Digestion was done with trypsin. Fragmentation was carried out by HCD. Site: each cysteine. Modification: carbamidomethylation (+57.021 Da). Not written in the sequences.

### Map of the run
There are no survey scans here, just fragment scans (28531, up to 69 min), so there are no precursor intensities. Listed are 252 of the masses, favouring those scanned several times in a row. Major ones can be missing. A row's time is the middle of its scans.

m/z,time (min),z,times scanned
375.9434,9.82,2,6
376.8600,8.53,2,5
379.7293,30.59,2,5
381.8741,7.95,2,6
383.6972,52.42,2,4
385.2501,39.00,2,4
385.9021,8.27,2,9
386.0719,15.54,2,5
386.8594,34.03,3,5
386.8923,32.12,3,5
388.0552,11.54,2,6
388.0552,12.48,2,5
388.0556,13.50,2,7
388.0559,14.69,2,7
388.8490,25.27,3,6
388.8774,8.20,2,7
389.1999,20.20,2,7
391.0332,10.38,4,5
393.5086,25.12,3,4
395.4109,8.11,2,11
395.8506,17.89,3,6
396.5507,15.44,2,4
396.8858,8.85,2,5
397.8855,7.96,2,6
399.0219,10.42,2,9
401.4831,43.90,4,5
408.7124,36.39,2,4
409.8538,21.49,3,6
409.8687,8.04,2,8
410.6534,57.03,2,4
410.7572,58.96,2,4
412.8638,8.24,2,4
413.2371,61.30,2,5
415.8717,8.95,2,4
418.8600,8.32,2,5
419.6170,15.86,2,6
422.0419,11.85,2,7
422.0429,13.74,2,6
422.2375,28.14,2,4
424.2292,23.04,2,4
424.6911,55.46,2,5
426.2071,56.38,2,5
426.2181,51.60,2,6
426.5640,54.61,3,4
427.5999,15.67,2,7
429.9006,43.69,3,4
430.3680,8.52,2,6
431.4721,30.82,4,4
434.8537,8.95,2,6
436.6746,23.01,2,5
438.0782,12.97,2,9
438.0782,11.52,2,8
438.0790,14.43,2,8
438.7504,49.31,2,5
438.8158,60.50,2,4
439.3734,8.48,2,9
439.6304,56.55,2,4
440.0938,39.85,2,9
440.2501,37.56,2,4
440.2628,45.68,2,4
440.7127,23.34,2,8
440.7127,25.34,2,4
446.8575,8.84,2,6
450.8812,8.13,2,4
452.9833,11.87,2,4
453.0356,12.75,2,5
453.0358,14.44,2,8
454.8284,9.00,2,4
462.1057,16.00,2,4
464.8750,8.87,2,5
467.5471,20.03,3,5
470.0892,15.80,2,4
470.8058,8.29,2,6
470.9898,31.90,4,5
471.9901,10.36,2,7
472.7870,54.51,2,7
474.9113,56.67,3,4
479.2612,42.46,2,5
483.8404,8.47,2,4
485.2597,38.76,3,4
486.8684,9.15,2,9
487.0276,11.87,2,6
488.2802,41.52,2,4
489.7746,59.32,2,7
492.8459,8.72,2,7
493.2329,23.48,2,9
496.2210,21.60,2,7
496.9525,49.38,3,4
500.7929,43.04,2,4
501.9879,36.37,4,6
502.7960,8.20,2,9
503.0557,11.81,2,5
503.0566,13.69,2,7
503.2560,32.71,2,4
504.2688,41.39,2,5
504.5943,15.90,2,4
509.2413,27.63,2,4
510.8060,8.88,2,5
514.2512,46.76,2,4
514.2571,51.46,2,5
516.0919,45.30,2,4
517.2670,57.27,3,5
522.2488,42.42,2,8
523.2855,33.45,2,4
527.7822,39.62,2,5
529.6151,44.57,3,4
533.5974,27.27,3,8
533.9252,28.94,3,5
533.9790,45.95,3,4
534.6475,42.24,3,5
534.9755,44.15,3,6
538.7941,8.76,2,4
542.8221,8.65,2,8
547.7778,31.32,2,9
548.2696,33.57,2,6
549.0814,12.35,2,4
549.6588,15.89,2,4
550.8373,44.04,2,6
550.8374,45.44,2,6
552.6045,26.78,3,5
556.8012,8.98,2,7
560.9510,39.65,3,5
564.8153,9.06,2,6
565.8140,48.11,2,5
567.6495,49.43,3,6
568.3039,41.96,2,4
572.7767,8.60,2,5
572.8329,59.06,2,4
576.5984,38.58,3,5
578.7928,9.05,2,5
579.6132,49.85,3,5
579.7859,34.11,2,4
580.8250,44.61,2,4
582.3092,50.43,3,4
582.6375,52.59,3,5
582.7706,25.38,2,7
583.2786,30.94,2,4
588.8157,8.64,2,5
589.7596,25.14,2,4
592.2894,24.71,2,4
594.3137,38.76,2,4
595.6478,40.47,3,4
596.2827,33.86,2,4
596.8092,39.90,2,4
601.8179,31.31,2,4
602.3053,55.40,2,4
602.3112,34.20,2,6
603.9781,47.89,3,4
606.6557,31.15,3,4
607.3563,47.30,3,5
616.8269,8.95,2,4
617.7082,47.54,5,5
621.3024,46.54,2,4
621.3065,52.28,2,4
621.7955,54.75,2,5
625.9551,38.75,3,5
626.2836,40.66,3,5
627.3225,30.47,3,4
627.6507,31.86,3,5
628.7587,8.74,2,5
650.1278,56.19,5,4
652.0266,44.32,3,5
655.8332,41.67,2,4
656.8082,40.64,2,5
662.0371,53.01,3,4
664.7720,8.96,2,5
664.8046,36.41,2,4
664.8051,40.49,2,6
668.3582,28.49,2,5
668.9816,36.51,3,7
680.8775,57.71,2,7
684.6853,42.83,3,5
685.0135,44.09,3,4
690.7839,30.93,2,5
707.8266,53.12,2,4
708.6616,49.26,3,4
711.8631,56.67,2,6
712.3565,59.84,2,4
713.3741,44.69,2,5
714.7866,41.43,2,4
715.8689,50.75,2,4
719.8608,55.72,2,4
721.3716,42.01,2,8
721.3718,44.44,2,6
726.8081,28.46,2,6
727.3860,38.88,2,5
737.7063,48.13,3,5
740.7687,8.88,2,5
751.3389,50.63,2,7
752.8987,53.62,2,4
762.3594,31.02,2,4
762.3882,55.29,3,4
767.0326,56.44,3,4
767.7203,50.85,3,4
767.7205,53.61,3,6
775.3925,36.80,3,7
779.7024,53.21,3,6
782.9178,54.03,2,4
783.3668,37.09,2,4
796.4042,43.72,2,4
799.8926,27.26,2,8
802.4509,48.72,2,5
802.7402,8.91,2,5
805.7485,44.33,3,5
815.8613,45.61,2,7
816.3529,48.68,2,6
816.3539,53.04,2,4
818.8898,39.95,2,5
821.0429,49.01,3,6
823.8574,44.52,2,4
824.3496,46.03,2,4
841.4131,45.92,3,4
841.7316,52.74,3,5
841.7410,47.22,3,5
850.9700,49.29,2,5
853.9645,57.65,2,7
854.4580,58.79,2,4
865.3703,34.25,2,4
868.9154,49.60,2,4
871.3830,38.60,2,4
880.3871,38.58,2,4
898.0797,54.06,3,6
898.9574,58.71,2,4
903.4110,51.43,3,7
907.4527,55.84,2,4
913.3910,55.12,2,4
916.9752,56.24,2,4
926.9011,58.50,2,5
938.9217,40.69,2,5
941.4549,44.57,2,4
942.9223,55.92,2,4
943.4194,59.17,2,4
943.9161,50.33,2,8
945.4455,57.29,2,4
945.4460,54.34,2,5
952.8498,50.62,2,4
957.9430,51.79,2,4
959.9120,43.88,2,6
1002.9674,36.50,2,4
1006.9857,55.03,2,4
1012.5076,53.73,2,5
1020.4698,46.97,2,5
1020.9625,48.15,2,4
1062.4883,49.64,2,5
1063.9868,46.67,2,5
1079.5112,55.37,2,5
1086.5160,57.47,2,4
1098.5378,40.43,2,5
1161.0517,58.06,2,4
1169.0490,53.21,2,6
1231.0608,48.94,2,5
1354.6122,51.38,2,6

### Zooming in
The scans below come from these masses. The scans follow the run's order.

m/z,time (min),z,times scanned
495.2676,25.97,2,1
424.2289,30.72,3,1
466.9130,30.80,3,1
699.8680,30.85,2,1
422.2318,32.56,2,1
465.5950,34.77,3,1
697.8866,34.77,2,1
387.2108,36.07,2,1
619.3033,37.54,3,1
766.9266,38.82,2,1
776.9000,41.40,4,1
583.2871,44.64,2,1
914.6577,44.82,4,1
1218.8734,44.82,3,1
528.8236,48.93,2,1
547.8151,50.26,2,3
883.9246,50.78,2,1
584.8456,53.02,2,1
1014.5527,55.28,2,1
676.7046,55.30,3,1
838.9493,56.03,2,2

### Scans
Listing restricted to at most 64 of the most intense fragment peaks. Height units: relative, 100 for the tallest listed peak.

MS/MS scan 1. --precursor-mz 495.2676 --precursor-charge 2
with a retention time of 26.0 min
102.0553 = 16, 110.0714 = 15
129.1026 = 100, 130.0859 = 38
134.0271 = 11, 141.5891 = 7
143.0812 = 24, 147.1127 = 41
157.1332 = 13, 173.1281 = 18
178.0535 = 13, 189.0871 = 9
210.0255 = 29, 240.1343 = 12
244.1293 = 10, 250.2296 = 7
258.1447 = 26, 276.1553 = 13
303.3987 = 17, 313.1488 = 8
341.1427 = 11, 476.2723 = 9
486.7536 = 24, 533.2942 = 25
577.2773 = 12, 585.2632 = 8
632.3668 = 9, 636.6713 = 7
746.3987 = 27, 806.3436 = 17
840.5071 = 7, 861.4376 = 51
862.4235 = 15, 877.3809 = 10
Ion assignments: 129.10 -> y1-H2O, 861.44 -> y8, 147.11 -> y1, 130.09 -> y1-NH3, 746.40 -> y7, 258.14 -> y2-H2O, 533.29 -> y5, 486.75 -> precursor-NH3^2+, 102.06 -> imm E, 276.16 -> y2, 341.14 -> b3-NH3, 244.13 -> b2, 632.37 -> y6, 476.27 -> y4
Ranked matches:
* KDNVGSLEK (very high)

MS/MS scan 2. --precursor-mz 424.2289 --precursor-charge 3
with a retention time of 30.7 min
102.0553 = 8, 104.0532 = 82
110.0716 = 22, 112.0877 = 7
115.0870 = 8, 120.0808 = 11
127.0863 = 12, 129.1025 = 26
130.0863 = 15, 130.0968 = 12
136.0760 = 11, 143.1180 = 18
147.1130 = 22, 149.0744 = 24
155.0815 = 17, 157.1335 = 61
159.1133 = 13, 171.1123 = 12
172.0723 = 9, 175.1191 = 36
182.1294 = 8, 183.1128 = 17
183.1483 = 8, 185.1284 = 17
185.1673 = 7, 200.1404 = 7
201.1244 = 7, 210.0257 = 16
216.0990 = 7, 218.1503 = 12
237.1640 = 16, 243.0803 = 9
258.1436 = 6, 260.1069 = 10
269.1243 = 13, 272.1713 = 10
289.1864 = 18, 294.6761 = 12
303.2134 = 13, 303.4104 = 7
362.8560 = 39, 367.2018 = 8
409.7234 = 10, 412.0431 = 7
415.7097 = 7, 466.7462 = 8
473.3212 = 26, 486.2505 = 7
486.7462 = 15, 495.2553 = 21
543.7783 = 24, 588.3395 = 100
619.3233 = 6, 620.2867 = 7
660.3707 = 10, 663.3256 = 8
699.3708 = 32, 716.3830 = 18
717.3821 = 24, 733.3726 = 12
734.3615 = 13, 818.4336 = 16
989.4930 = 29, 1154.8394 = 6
Ion assignments: 588.34 -> y5, 157.13 -> a2, 362.86 -> y10^3+, 175.12 -> y1, 699.37 -> y6-H2O, 989.49 -> y9, 473.32 -> y4, 717.38 -> y6, 543.78 -> y10^2+, 495.26 -> y9^2+, 143.12 -> int(GL-CO), 155.08 -> int(PG), 185.13 -> b2, 818.43 -> y7, 237.16 -> y4^2+, 486.75 -> y9-NH3^2+, 303.21 -> y2, 269.12 -> int(PGN), 127.09 -> int(PG-CO), 171.11 -> int(GL), 294.68 -> y5^2+, 409.72 -> y7^2+, 172.07 -> int(GN), 102.06 -> imm E, 466.75 -> y8^2+, 112.09 -> imm R-NH3, 486.25 -> y9-H2O^2+, 216.10 -> int(NT), 200.14 -> y3-NH3^2+
Ranked matches:
* ALPGNTEDGLKR (very high)

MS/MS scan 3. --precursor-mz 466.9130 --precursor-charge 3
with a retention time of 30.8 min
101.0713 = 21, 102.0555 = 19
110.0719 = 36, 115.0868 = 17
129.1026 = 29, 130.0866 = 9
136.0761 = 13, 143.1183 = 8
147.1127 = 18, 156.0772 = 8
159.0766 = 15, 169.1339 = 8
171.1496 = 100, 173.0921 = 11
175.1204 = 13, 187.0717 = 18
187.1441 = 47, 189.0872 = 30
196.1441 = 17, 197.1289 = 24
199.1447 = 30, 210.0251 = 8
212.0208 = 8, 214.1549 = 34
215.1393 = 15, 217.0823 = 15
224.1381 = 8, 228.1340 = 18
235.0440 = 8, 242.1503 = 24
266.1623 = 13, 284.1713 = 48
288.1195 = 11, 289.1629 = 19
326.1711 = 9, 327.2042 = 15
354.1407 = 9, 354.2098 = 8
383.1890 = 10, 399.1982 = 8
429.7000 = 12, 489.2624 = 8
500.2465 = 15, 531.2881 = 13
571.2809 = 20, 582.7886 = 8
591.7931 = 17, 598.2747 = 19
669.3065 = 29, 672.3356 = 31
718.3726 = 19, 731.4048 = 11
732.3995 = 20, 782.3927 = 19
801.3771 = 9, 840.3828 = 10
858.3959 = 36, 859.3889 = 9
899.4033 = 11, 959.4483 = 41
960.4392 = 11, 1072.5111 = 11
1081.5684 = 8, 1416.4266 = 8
Ion assignments: 171.15 -> a2, 284.17 -> y2, 959.45 -> y9, 858.40 -> y8, 110.07 -> imm H, 672.34 -> y6, 199.14 -> b2, 129.10 -> y1-H2O, 101.07 -> imm Q, 571.28 -> y5, 102.06 -> imm E, 147.11 -> y1, 591.79 -> y11-H2O^2+, 500.25 -> y4, 327.20 -> b3, 266.16 -> y2-H2O, 429.70 -> y8^2+, 288.12 -> int(TGE), 1072.51 -> y10, 840.38 -> y8-H2O, 354.14 -> int(TDH), 801.38 -> y7, 130.09 -> y1-NH3, 399.20 -> y3
Ranked matches:
* VVQLTGETATDHK (very high)

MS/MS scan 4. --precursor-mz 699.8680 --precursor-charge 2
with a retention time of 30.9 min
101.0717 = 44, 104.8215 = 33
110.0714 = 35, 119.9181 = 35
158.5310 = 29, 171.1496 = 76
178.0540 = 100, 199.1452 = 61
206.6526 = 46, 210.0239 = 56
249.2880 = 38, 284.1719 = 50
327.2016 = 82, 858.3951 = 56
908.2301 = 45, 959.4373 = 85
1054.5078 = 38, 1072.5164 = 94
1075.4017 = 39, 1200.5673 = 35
The same neutral mass as scan 3, in a different charge state and at about the same time. The peaks in common include scan 3's b2, b3, y2, y8, y9 and y10.
Ion assignments: 1072.52 -> y10, 959.44 -> y9, 327.20 -> b3, 171.15 -> a2, 199.15 -> b2, 858.40 -> y8, 284.17 -> y2, 101.07 -> imm Q, 1054.51 -> y10-H2O, 110.07 -> imm H, 1200.57 -> y11
Ranked matches:
* VVQLTGETATDHK (high)

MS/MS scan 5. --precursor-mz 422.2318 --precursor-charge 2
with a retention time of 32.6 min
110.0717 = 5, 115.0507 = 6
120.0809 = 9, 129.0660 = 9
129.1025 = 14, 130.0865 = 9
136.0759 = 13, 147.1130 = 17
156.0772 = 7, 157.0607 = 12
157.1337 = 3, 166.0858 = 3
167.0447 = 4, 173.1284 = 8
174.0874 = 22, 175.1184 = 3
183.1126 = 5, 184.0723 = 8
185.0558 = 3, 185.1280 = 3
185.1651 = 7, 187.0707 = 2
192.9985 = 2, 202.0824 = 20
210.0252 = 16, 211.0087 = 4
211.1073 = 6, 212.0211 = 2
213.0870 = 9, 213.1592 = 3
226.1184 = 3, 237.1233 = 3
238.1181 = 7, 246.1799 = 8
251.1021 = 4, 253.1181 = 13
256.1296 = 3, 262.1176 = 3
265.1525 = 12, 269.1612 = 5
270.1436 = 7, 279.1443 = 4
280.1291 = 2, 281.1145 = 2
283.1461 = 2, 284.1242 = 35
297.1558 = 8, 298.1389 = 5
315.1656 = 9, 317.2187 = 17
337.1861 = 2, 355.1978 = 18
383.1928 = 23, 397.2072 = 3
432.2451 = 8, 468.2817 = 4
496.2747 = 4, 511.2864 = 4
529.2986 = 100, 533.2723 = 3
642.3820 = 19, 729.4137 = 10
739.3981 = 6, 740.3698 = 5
Ion assignments: 529.30 -> y5, 284.12 -> int(PDA), 383.19 -> int(PDAV), 174.09 -> a2, 202.08 -> b2, 642.38 -> y6, 317.22 -> y3, 147.11 -> y1, 129.10 -> y1-H2O, 265.15 -> y5^2+, 729.41 -> y7, 130.09 -> y1-NH3, 315.17 -> b3, 213.09 -> int(PD), 184.07 -> b2-H2O, 432.25 -> y4, 246.18 -> y2, 297.16 -> b3-H2O, 298.14 -> b3-NH3, 511.29 -> y5-H2O, 397.21 -> int(LPDA), 185.06 -> b2-NH3, 187.07 -> int(DA)
Ranked matches:
* NSLPDAVK (very high)

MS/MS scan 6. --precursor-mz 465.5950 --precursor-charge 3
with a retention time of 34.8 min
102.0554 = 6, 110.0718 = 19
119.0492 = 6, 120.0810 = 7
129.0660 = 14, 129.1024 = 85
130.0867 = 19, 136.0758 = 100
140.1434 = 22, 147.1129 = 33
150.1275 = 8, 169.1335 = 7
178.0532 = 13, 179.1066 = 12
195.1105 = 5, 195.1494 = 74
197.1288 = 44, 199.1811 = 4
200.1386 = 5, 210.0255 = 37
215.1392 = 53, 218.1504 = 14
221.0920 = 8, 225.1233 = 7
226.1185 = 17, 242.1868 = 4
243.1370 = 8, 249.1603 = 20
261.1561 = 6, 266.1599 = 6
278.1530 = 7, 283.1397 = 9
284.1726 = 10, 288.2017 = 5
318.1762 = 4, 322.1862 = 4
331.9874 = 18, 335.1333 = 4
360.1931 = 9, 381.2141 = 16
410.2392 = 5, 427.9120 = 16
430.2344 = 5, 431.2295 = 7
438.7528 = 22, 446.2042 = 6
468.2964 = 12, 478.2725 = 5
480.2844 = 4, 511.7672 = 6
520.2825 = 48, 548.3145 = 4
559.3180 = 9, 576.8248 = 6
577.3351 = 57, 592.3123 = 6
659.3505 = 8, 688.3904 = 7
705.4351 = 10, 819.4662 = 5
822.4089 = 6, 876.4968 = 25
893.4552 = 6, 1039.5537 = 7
Ion assignments: 136.08 -> imm Y, 129.10 -> y1-H2O, 577.34 -> y5, 215.14 -> a2, 520.28 -> y9^2+, 197.13 -> int(PV), 147.11 -> y1, 876.50 -> y8, 438.75 -> y8^2+, 130.09 -> y1-NH3, 381.21 -> y3, 218.15 -> y2, 705.44 -> y6, 360.19 -> int(PVY), 243.14 -> b2, 221.09 -> int(YG), 431.23 -> int(PVYA), 1039.55 -> y9, 225.12 -> b2-H2O, 169.13 -> int(PV-CO), 102.06 -> a1, 511.77 -> y9-NH3^2+, 576.82 -> y10^2+, 819.47 -> y7, 410.24 -> y7^2+, 200.14 -> y2-H2O, 430.23 -> y8-NH3^2+, 480.28 -> y4, 335.13 -> int(YGN)
Ranked matches:
* EIIYGNKPVYAK (very high)

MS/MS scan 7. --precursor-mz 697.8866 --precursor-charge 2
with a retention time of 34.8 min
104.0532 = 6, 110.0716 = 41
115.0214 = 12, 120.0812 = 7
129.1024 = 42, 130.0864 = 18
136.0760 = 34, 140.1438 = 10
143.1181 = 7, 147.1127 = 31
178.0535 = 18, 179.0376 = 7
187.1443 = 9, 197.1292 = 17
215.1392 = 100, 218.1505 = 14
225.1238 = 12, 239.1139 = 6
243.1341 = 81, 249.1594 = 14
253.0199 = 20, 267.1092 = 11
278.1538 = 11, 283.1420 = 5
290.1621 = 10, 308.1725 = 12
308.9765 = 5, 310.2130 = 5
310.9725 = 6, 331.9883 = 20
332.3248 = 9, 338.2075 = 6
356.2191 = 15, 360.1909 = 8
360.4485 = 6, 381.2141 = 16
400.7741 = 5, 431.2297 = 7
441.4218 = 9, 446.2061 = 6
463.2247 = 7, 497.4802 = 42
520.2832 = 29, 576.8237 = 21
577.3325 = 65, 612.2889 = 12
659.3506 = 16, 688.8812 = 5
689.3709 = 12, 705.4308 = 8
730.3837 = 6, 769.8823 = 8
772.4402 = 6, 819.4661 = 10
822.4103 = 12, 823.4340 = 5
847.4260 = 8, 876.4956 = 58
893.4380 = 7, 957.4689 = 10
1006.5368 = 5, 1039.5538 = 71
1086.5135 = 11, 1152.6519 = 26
The same neutral mass as scan 6, in a different charge state and at about the same time. The peaks in common include scan 6's y3, y5, y6, y7, y8, y9, y9^2+ and y10^2+.
Ion assignments: 215.14 -> a2, 243.13 -> b2, 1039.55 -> y9, 577.33 -> y5, 876.50 -> y8, 129.10 -> y1-H2O, 136.08 -> imm Y, 147.11 -> y1, 520.28 -> y9^2+, 1152.65 -> y10, 576.82 -> y10^2+, 130.09 -> y1-NH3, 197.13 -> int(PV), 381.21 -> y3, 356.22 -> b3, 218.15 -> y2, 225.12 -> b2-H2O, 689.37 -> precursor-NH3^2+, 819.47 -> y7, 360.19 -> int(PVY), 705.43 -> y6, 431.23 -> int(PVYA), 338.21 -> b3-H2O, 688.88 -> precursor-H2O^2+
Ranked matches:
* EIIYGNKPVYAK (very high)

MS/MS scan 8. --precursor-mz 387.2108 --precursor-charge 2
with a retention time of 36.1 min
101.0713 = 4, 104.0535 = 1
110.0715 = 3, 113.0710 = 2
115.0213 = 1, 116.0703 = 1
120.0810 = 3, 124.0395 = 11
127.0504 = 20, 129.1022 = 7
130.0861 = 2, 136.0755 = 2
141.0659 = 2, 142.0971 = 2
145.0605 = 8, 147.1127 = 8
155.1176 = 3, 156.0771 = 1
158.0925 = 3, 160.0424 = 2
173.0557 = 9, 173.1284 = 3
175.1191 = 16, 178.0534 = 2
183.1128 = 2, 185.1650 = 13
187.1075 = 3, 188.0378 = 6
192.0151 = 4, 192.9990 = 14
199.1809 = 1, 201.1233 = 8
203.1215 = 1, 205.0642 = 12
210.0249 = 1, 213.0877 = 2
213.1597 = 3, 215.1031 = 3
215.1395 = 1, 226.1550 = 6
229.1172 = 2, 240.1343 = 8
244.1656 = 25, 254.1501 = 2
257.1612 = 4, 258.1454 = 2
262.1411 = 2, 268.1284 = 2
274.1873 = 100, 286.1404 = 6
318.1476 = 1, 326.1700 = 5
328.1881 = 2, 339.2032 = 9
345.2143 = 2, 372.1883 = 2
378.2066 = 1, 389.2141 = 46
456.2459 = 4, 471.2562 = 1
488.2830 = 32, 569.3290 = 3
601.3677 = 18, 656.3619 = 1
Ion assignments: 274.19 -> y2, 389.21 -> y3, 488.28 -> y4, 601.37 -> y5, 175.12 -> y1, 185.17 -> int(LV-CO), 173.06 -> b2, 201.12 -> int(DL-CO), 145.06 -> a2, 286.14 -> b3, 257.16 -> y2-NH3, 158.09 -> y1-NH3, 187.11 -> int(VD-CO), 213.16 -> int(LV), 215.10 -> int(VD), 328.19 -> int(DLV), 258.15 -> a3, 372.19 -> y3-NH3, 229.12 -> int(DL), 268.13 -> b3-H2O, 378.21 -> precursor-H2O^2+, 471.26 -> y4-NH3
Ranked matches:
* GDLVDVR (very high)

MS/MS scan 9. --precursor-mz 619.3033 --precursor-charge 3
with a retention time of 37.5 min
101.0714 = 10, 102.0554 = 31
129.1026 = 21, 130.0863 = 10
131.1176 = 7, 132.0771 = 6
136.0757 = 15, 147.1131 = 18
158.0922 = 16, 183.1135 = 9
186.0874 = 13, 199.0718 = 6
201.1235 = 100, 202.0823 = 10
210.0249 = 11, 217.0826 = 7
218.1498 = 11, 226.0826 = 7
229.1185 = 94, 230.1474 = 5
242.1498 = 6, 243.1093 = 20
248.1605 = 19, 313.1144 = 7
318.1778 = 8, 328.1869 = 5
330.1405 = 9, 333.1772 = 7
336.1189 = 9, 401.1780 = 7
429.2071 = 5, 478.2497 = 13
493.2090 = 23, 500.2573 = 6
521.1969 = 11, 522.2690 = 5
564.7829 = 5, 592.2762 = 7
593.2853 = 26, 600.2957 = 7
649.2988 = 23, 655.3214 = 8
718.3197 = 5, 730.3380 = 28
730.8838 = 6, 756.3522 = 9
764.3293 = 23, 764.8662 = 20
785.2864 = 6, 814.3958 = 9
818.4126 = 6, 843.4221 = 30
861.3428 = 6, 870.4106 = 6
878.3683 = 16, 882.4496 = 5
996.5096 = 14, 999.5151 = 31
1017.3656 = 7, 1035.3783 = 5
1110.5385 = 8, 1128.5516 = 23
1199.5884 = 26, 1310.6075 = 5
Ion assignments: 201.12 -> a2, 229.12 -> b2, 102.06 -> imm E, 999.52 -> y9, 843.42 -> y7, 730.34 -> y6, 1199.59 -> y11, 593.29 -> y5, 1128.55 -> y10, 129.10 -> y1-H2O, 764.87 -> y14^2+, 243.11 -> int(NQ), 248.16 -> y2, 147.11 -> y1, 478.25 -> y4, 101.07 -> imm Q, 130.09 -> y1-NH3, 202.08 -> int(SN), 814.40 -> y15^2+, 330.14 -> int(SNQ), 756.35 -> y14-NH3^2+, 655.32 -> y12-H2O^2+, 1110.54 -> y10-H2O, 401.18 -> int(SNQA), 217.08 -> int(DT), 600.30 -> y11^2+, 500.26 -> y9^2+, 199.07 -> int(DT-H2O), 870.41 -> y16-NH3^2+, 328.19 -> b3, 429.21 -> int(VSNQ), 230.15 -> y2-H2O, 564.78 -> y10^2+, 1310.61 -> y12-NH3
Ranked matches:
* VEVSNQAEGVLHDTETK (very high)

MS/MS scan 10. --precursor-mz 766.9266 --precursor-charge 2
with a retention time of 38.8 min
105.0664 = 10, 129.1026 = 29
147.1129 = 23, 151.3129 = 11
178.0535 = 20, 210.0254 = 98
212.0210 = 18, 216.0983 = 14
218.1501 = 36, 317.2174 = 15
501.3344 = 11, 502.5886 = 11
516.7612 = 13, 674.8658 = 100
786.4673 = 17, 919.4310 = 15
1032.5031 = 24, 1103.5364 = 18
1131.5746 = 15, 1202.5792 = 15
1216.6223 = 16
Ion assignments: 674.87 -> y13^2+, 218.15 -> y2, 129.10 -> y1-H2O, 1032.50 -> b10, 147.11 -> y1, 1103.54 -> b11, 786.47 -> y8, 1216.62 -> b12, 317.22 -> y3, 516.76 -> b10^2+, 501.33 -> y5
Ranked matches:
* LAPAQEHAVDALVAK (high)

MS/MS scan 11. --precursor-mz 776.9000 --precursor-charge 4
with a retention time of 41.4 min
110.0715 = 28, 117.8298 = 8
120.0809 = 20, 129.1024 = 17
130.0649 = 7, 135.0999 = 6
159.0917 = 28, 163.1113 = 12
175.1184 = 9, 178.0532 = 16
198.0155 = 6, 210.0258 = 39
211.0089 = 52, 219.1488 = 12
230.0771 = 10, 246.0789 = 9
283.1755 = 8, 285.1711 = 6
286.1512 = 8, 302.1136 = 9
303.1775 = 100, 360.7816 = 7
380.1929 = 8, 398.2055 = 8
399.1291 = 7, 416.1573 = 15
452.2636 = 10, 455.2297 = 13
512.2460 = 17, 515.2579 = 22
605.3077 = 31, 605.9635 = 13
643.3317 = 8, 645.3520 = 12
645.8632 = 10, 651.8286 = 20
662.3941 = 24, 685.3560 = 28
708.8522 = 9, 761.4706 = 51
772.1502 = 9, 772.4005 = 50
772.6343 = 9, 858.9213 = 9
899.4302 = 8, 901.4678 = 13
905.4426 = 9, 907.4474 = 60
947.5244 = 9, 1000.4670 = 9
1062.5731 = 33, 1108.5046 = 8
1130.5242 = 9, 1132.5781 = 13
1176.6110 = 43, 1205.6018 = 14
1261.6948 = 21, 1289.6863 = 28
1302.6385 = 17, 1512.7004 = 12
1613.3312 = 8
Ion assignments: 303.18 -> y2, 907.45 -> y17^2+, 761.47 -> b7, 772.40 -> y7, 1176.61 -> b10, 1062.57 -> b9, 605.31 -> y17^3+, 1289.69 -> b11, 685.36 -> y6, 159.09 -> imm W, 110.07 -> imm H, 662.39 -> b6, 515.26 -> y4, 1261.69 -> a11, 651.83 -> y12^2+, 512.25 -> int(PGKDN), 1302.64 -> y12, 416.16 -> int(WDN), 1205.60 -> y11, 455.23 -> y8^2+, 645.35 -> b11^2+, 452.26 -> b4, 230.08 -> int(DN), 858.92 -> y16^2+, 772.15 -> precursor-NH3^4+, 175.12 -> y1, 302.11 -> int(WD), 708.85 -> y13^2+, 286.15 -> y2-NH3, 283.18 -> int(PGK), 380.19 -> int(NPPA), 398.21 -> int(PGKD)
Ranked matches:
* RPPTPLVWDNLPGKDNPPAQHSGLPDQR selected as M+2 (high)

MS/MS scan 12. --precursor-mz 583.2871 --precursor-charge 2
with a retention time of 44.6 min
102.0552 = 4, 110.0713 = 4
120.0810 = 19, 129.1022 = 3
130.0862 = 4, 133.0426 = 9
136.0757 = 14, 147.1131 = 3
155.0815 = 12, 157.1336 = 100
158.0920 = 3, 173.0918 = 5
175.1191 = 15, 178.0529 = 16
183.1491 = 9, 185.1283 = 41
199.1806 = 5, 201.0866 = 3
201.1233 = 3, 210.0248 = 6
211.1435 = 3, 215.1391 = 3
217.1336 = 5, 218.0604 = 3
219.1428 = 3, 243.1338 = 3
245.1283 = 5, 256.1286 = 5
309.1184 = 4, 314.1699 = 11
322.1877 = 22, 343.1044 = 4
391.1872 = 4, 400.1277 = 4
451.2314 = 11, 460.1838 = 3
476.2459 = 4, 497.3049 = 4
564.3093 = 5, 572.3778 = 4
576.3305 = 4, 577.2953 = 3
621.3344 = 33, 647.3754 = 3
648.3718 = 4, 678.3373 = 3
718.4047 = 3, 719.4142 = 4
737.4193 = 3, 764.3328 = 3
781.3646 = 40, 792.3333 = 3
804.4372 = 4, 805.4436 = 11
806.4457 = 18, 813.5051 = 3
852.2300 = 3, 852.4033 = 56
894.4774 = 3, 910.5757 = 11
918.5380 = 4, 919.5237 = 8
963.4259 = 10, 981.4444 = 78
Ion assignments: 157.13 -> a2, 981.44 -> y8, 852.40 -> y7, 185.13 -> b2, 781.36 -> y6, 621.33 -> y5, 322.19 -> y2, 120.08 -> imm F, 175.12 -> y1, 314.17 -> b3, 451.23 -> y3, 963.43 -> y8-H2O, 133.04 -> imm C(cam), 173.09 -> int(EA-CO), 564.31 -> y4, 102.06 -> imm E, 391.19 -> y6^2+, 215.14 -> int(IE-CO), 243.13 -> int(IE), 764.33 -> y6-NH3, 218.06 -> int(CG), 201.09 -> int(EA), 158.09 -> y1-NH3, 460.18 -> int(CGLE)
Ranked matches:
* AIEACGLEFR (very high)

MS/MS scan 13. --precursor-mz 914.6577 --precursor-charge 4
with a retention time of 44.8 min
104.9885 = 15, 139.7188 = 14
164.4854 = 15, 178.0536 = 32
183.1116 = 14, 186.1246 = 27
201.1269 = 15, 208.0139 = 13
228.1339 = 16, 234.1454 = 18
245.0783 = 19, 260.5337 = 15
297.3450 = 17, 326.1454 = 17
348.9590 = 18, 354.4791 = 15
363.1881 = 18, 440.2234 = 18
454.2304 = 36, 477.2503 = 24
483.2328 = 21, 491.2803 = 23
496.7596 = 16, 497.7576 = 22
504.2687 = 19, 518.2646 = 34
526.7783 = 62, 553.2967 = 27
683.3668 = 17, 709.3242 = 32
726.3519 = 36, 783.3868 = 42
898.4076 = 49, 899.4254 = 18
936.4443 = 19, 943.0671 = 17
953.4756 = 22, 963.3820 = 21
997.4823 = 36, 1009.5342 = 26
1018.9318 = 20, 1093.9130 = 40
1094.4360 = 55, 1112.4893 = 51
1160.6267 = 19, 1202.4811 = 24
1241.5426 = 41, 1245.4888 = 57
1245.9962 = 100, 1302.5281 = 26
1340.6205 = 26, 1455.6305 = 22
Ion assignments: 1246.00 -> y21^2+ iso1, 1245.49 -> y21^2+, 1112.49 -> y9, 898.41 -> y7, 783.39 -> y6, 1241.54 -> y10, 997.48 -> y8, 454.23 -> int(PEIN), 553.30 -> int(PEINV), 1340.62 -> y11, 491.28 -> y4, 1455.63 -> y12, 963.38 -> y16-NH3^2+, 363.19 -> y3, 440.22 -> int(AN[Deamidated]RP), 234.15 -> y2, 326.15 -> b3-NH3
Ranked matches:
* RAN[Deamidated]RPEINVISSEDEQEDDDVEDVDYEKESK selected as M+2 (low)
* RANRPEIN[Deamidated]VISSEDEQEDDDVEDVDYEKESK selected as M+2 (very low)
* RANRPEINVISSEDEQ[Deamidated]EDDDVEDVDYEKESK selected as M+2 (very low)
* RANRPEINVISSEDEQEDDDVEDVDYEKESK selected as M+3 (very low)
The 1 Da shift has two readings: isotope or deamidation.

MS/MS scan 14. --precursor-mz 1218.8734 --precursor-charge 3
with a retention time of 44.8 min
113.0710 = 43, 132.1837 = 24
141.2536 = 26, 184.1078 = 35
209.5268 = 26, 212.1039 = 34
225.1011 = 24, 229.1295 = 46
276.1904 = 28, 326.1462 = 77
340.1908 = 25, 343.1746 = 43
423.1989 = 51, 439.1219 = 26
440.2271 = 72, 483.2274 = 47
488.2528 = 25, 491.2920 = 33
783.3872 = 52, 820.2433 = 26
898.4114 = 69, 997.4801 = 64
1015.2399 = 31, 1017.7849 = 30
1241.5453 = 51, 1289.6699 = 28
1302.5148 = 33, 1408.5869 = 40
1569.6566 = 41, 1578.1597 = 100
Ion assignments: 1578.16 -> y27^2+, 326.15 -> b3-NH3, 440.23 -> int(AN[Deamidated]RP), 898.41 -> y7, 997.48 -> y8, 783.39 -> y6, 1241.55 -> y10, 343.17 -> b3, 1569.66 -> y27-NH3^2+, 1408.59 -> y24^2+
Ranked matches:
* RAN[Deamidated]RPEINVISSEDEQEDDDVEDVDYEKESK selected as M+1 (low)
* RANRPEIN[Deamidated]VISSEDEQEDDDVEDVDYEKESK selected as M+1 (very low)
* RANRPEINVISSEDEQ[Deamidated]EDDDVEDVDYEKESK selected as M+1 (very low)
* RANRPEINVISSEDEQEDDDVEDVDYEKESK selected as M+2 (very low)
The 1 Da shift has two readings: isotope or deamidation.

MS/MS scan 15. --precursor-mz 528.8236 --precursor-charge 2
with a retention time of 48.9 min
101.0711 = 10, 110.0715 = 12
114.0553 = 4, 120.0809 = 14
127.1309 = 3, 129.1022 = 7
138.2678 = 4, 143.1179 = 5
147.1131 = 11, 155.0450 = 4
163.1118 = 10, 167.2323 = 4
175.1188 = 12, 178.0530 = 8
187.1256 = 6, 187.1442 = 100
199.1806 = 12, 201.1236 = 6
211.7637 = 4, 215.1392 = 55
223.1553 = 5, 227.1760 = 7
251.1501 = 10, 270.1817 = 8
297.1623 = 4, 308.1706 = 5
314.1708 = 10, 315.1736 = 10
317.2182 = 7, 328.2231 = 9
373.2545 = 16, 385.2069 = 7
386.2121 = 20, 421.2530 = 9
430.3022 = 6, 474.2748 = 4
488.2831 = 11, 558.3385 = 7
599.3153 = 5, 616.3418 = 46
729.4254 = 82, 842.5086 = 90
Ion assignments: 187.14 -> a2, 842.51 -> y7, 729.43 -> y6, 215.14 -> b2, 616.34 -> y5, 373.25 -> y3, 175.12 -> y1, 199.18 -> int(LI-CO), 488.28 -> y4, 101.07 -> imm Q, 314.17 -> int(DVV), 328.22 -> b3, 227.18 -> int(LI), 599.32 -> y5-NH3
Ranked matches:
* TLILQDVVR (very high)

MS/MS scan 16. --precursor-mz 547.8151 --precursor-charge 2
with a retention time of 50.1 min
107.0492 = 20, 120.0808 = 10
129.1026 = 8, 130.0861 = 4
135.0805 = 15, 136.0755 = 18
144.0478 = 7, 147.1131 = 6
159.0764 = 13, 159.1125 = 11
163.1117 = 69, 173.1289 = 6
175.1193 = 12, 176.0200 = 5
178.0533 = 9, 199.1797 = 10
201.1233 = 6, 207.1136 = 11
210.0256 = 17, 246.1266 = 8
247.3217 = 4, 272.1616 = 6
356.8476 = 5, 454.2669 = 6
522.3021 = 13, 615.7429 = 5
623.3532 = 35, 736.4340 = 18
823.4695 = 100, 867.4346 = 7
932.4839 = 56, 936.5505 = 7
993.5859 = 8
Ion assignments: 823.47 -> y7, 623.35 -> y5, 736.43 -> y6, 522.30 -> y4, 159.08 -> b2, 175.12 -> y1, 120.08 -> imm F, 993.59 -> y9, 936.55 -> y8, 272.16 -> b3, 201.12 -> int(IS), 454.27 -> b5-H2O, 173.13 -> int(IS-CO)
Ranked matches:
* TGISLTFVTR (very high)

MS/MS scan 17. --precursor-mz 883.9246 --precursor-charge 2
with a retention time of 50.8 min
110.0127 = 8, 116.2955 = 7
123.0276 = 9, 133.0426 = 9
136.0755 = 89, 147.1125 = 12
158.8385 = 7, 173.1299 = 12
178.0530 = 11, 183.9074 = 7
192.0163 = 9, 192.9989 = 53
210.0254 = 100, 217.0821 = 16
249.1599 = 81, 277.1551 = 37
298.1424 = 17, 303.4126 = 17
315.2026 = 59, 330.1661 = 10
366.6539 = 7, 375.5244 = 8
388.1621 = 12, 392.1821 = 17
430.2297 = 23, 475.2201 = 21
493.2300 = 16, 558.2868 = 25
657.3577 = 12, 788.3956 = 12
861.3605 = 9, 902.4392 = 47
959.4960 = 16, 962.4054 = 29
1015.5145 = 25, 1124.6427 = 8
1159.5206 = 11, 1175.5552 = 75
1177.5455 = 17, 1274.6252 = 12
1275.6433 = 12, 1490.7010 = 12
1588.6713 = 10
Ion assignments: 136.08 -> imm Y, 249.16 -> a2, 1175.56 -> y10, 315.20 -> y3, 902.44 -> y8, 277.16 -> b2, 558.29 -> y5, 430.23 -> y4, 475.22 -> b4-H2O, 392.18 -> b3, 217.08 -> int(DT), 493.23 -> b4, 1490.70 -> y13, 1274.63 -> y11, 388.16 -> int(CLN), 788.40 -> y7, 657.36 -> y6, 147.11 -> y1, 330.17 -> int(LDT), 133.04 -> imm C(cam)
Ranked matches:
* YLDTVCLNMVQDPAK (very high)

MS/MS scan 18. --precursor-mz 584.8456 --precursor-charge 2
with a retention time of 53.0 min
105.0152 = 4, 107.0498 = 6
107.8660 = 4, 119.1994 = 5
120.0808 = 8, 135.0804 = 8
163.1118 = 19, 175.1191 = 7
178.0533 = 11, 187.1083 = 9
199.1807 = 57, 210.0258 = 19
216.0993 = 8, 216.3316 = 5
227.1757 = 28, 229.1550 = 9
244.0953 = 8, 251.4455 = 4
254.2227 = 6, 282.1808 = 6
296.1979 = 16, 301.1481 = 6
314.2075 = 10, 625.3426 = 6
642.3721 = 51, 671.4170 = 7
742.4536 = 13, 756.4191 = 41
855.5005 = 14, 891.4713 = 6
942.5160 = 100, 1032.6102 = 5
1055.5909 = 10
Ion assignments: 942.52 -> y8, 199.18 -> a2, 642.37 -> y5, 756.42 -> y6, 227.18 -> b2, 296.20 -> b3-H2O, 314.21 -> b3, 1055.59 -> y9, 187.11 -> int(SV), 175.12 -> y1, 301.15 -> int(SVN), 625.34 -> y5-NH3
Ranked matches:
* LLSVNPWLAR (very high)

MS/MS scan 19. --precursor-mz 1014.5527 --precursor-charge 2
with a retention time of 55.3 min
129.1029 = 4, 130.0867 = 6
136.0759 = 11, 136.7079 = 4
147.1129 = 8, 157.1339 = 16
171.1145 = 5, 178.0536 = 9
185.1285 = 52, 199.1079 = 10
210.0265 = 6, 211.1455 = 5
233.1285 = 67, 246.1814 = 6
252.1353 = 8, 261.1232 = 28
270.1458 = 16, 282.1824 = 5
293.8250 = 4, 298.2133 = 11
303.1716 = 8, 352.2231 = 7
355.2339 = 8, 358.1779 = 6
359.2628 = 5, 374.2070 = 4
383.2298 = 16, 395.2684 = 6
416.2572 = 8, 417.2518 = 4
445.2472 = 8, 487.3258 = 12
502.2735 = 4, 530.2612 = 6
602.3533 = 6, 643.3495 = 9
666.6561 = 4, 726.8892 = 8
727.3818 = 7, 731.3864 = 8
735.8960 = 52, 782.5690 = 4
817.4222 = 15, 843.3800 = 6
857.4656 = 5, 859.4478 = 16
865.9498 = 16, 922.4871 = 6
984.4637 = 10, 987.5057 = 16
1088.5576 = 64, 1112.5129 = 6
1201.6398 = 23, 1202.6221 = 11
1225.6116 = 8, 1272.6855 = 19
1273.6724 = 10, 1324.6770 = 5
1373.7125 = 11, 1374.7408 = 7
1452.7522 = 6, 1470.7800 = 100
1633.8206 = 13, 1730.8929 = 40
Ion assignments: 1470.78 -> y13, 233.13 -> int(PY-CO), 1088.56 -> y9, 735.90 -> y13^2+, 185.13 -> b2, 1730.89 -> y15, 261.12 -> int(PY), 1201.64 -> y10, 1272.69 -> y11, 157.13 -> a2, 270.15 -> int(PTA), 865.95 -> y15^2+, 987.51 -> y8, 383.23 -> int(PTAI), 859.45 -> y7, 817.42 -> y14^2+, 1633.82 -> y14, 487.33 -> y4, 136.08 -> imm Y, 298.21 -> b3, 1373.71 -> y12, 199.11 -> int(PT), 147.11 -> y1, 726.89 -> y13-H2O^2+, 252.14 -> int(PTA-H2O), 731.39 -> y6, 727.38 -> y13-NH3^2+, 246.18 -> y2, 530.26 -> int(PYPTA), 922.49 -> y16^2+, 395.27 -> b4, 130.09 -> y1-NH3, 602.35 -> y5, 1452.75 -> y13-H2O, 358.18 -> int(PYP), 171.11 -> int(PT-CO), 211.15 -> int(LP), 359.26 -> y3, 374.21 -> int(LPY), 129.10 -> y1-H2O
Ranked matches:
* ALLPYPTAITQQEDQLVK (very high)

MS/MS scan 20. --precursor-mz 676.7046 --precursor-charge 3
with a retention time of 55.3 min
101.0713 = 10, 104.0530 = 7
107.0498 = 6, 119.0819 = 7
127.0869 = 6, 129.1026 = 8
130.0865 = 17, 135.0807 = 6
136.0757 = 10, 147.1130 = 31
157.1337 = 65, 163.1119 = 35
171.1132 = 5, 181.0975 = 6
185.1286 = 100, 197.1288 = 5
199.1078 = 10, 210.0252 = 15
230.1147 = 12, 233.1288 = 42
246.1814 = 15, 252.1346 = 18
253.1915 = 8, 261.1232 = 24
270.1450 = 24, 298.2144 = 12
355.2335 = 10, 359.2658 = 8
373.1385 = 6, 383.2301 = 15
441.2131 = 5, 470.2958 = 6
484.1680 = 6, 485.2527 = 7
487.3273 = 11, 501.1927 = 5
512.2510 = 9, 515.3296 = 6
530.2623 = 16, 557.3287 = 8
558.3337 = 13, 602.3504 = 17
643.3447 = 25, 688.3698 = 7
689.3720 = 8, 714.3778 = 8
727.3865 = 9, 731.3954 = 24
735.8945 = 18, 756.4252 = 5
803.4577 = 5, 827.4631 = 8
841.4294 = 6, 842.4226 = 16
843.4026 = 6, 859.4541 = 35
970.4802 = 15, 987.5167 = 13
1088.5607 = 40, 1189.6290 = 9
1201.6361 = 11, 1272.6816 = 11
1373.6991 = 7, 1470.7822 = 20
The same neutral mass as scan 19, in a different charge state and at about the same time. Recurring here: scan 19's y6, y7, y8, y9, y10, y11, y13 and y13^2+.
Ion assignments: 185.13 -> b2, 157.13 -> a2, 233.13 -> int(PY-CO), 1088.56 -> y9, 859.45 -> y7, 147.11 -> y1, 643.34 -> int(PYPTAI), 270.15 -> int(PTA), 261.12 -> int(PY), 731.40 -> y6, 1470.78 -> y13, 735.89 -> y13^2+, 252.13 -> int(PTA-H2O), 130.09 -> y1-NH3, 602.35 -> y5, 842.42 -> y7-NH3, 530.26 -> int(PYPTA), 383.23 -> int(PTAI), 246.18 -> y2, 970.48 -> y8-NH3, 558.33 -> b5, 987.52 -> y8, 298.21 -> b3, 230.11 -> int(TQ), 487.33 -> y4, 1201.64 -> y10, 1272.68 -> y11, 136.08 -> imm Y, 101.07 -> imm Q, 199.11 -> int(PT), 727.39 -> y13-NH3^2+, 827.46 -> b8, 129.10 -> y1-H2O, 359.27 -> y3, 485.25 -> y8-H2O^2+, 373.14 -> int(QED), 470.30 -> y4-NH3, 181.10 -> int(PT-H2O), 756.43 -> b7, 171.11 -> int(PT-CO), 501.19 -> int(QQED)
Ranked matches:
* ALLPYPTAITQQEDQLVK (very high)

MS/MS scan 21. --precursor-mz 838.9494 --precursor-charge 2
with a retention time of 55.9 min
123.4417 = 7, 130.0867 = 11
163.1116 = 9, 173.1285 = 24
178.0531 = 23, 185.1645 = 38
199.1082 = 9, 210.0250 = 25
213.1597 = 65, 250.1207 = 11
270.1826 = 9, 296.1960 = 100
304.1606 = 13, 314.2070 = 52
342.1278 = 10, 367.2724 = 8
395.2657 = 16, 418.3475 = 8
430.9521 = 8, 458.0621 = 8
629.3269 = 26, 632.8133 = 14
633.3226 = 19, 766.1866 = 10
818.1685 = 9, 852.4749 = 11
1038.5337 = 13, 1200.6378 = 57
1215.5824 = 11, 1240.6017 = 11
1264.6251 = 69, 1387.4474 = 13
Ion assignments: 296.20 -> b3-H2O, 1264.63 -> y11, 213.16 -> b2, 314.21 -> b3, 185.16 -> a2, 395.27 -> b4-H2O, 632.81 -> y11^2+, 1038.53 -> y9, 852.47 -> y7, 130.09 -> y1-NH3, 342.13 -> int(PED)
Ranked matches:
* LVTVPEDALQM[Oxidation]FAVK (high)

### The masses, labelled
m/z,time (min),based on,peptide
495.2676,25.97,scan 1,KDNVGSLEK
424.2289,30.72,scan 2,ALPGNTEDGLKR
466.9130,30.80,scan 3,VVQLTGETATDHK
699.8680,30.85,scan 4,VVQLTGETATDHK
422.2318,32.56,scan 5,NSLPDAVK
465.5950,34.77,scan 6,EIIYGNKPVYAK
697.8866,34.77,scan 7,EIIYGNKPVYAK
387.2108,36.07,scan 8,GDLVDVR
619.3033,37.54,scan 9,VEVSNQAEGVLHDTETK
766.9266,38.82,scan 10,LAPAQEHAVDALVAK
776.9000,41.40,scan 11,RPPTPLVWDNLPGKDNPPAQHSGLPDQR selected as M+2
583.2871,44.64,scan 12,AIEACGLEFR
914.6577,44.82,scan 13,RAN[Deamidated]RPEINVISSEDEQEDDDVEDVDYEKESK selected as M+2 (uncertain)
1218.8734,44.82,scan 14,RAN[Deamidated]RPEINVISSEDEQEDDDVEDVDYEKESK selected as M+1 (uncertain)
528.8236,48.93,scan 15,TLILQDVVR
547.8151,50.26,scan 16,TGISLTFVTR
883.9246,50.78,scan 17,YLDTVCLNMVQDPAK
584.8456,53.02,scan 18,LLSVNPWLAR
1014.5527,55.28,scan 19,ALLPYPTAITQQEDQLVK
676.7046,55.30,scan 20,ALLPYPTAITQQEDQLVK
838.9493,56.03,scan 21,LVTVPEDALQM[Oxidation]FAVK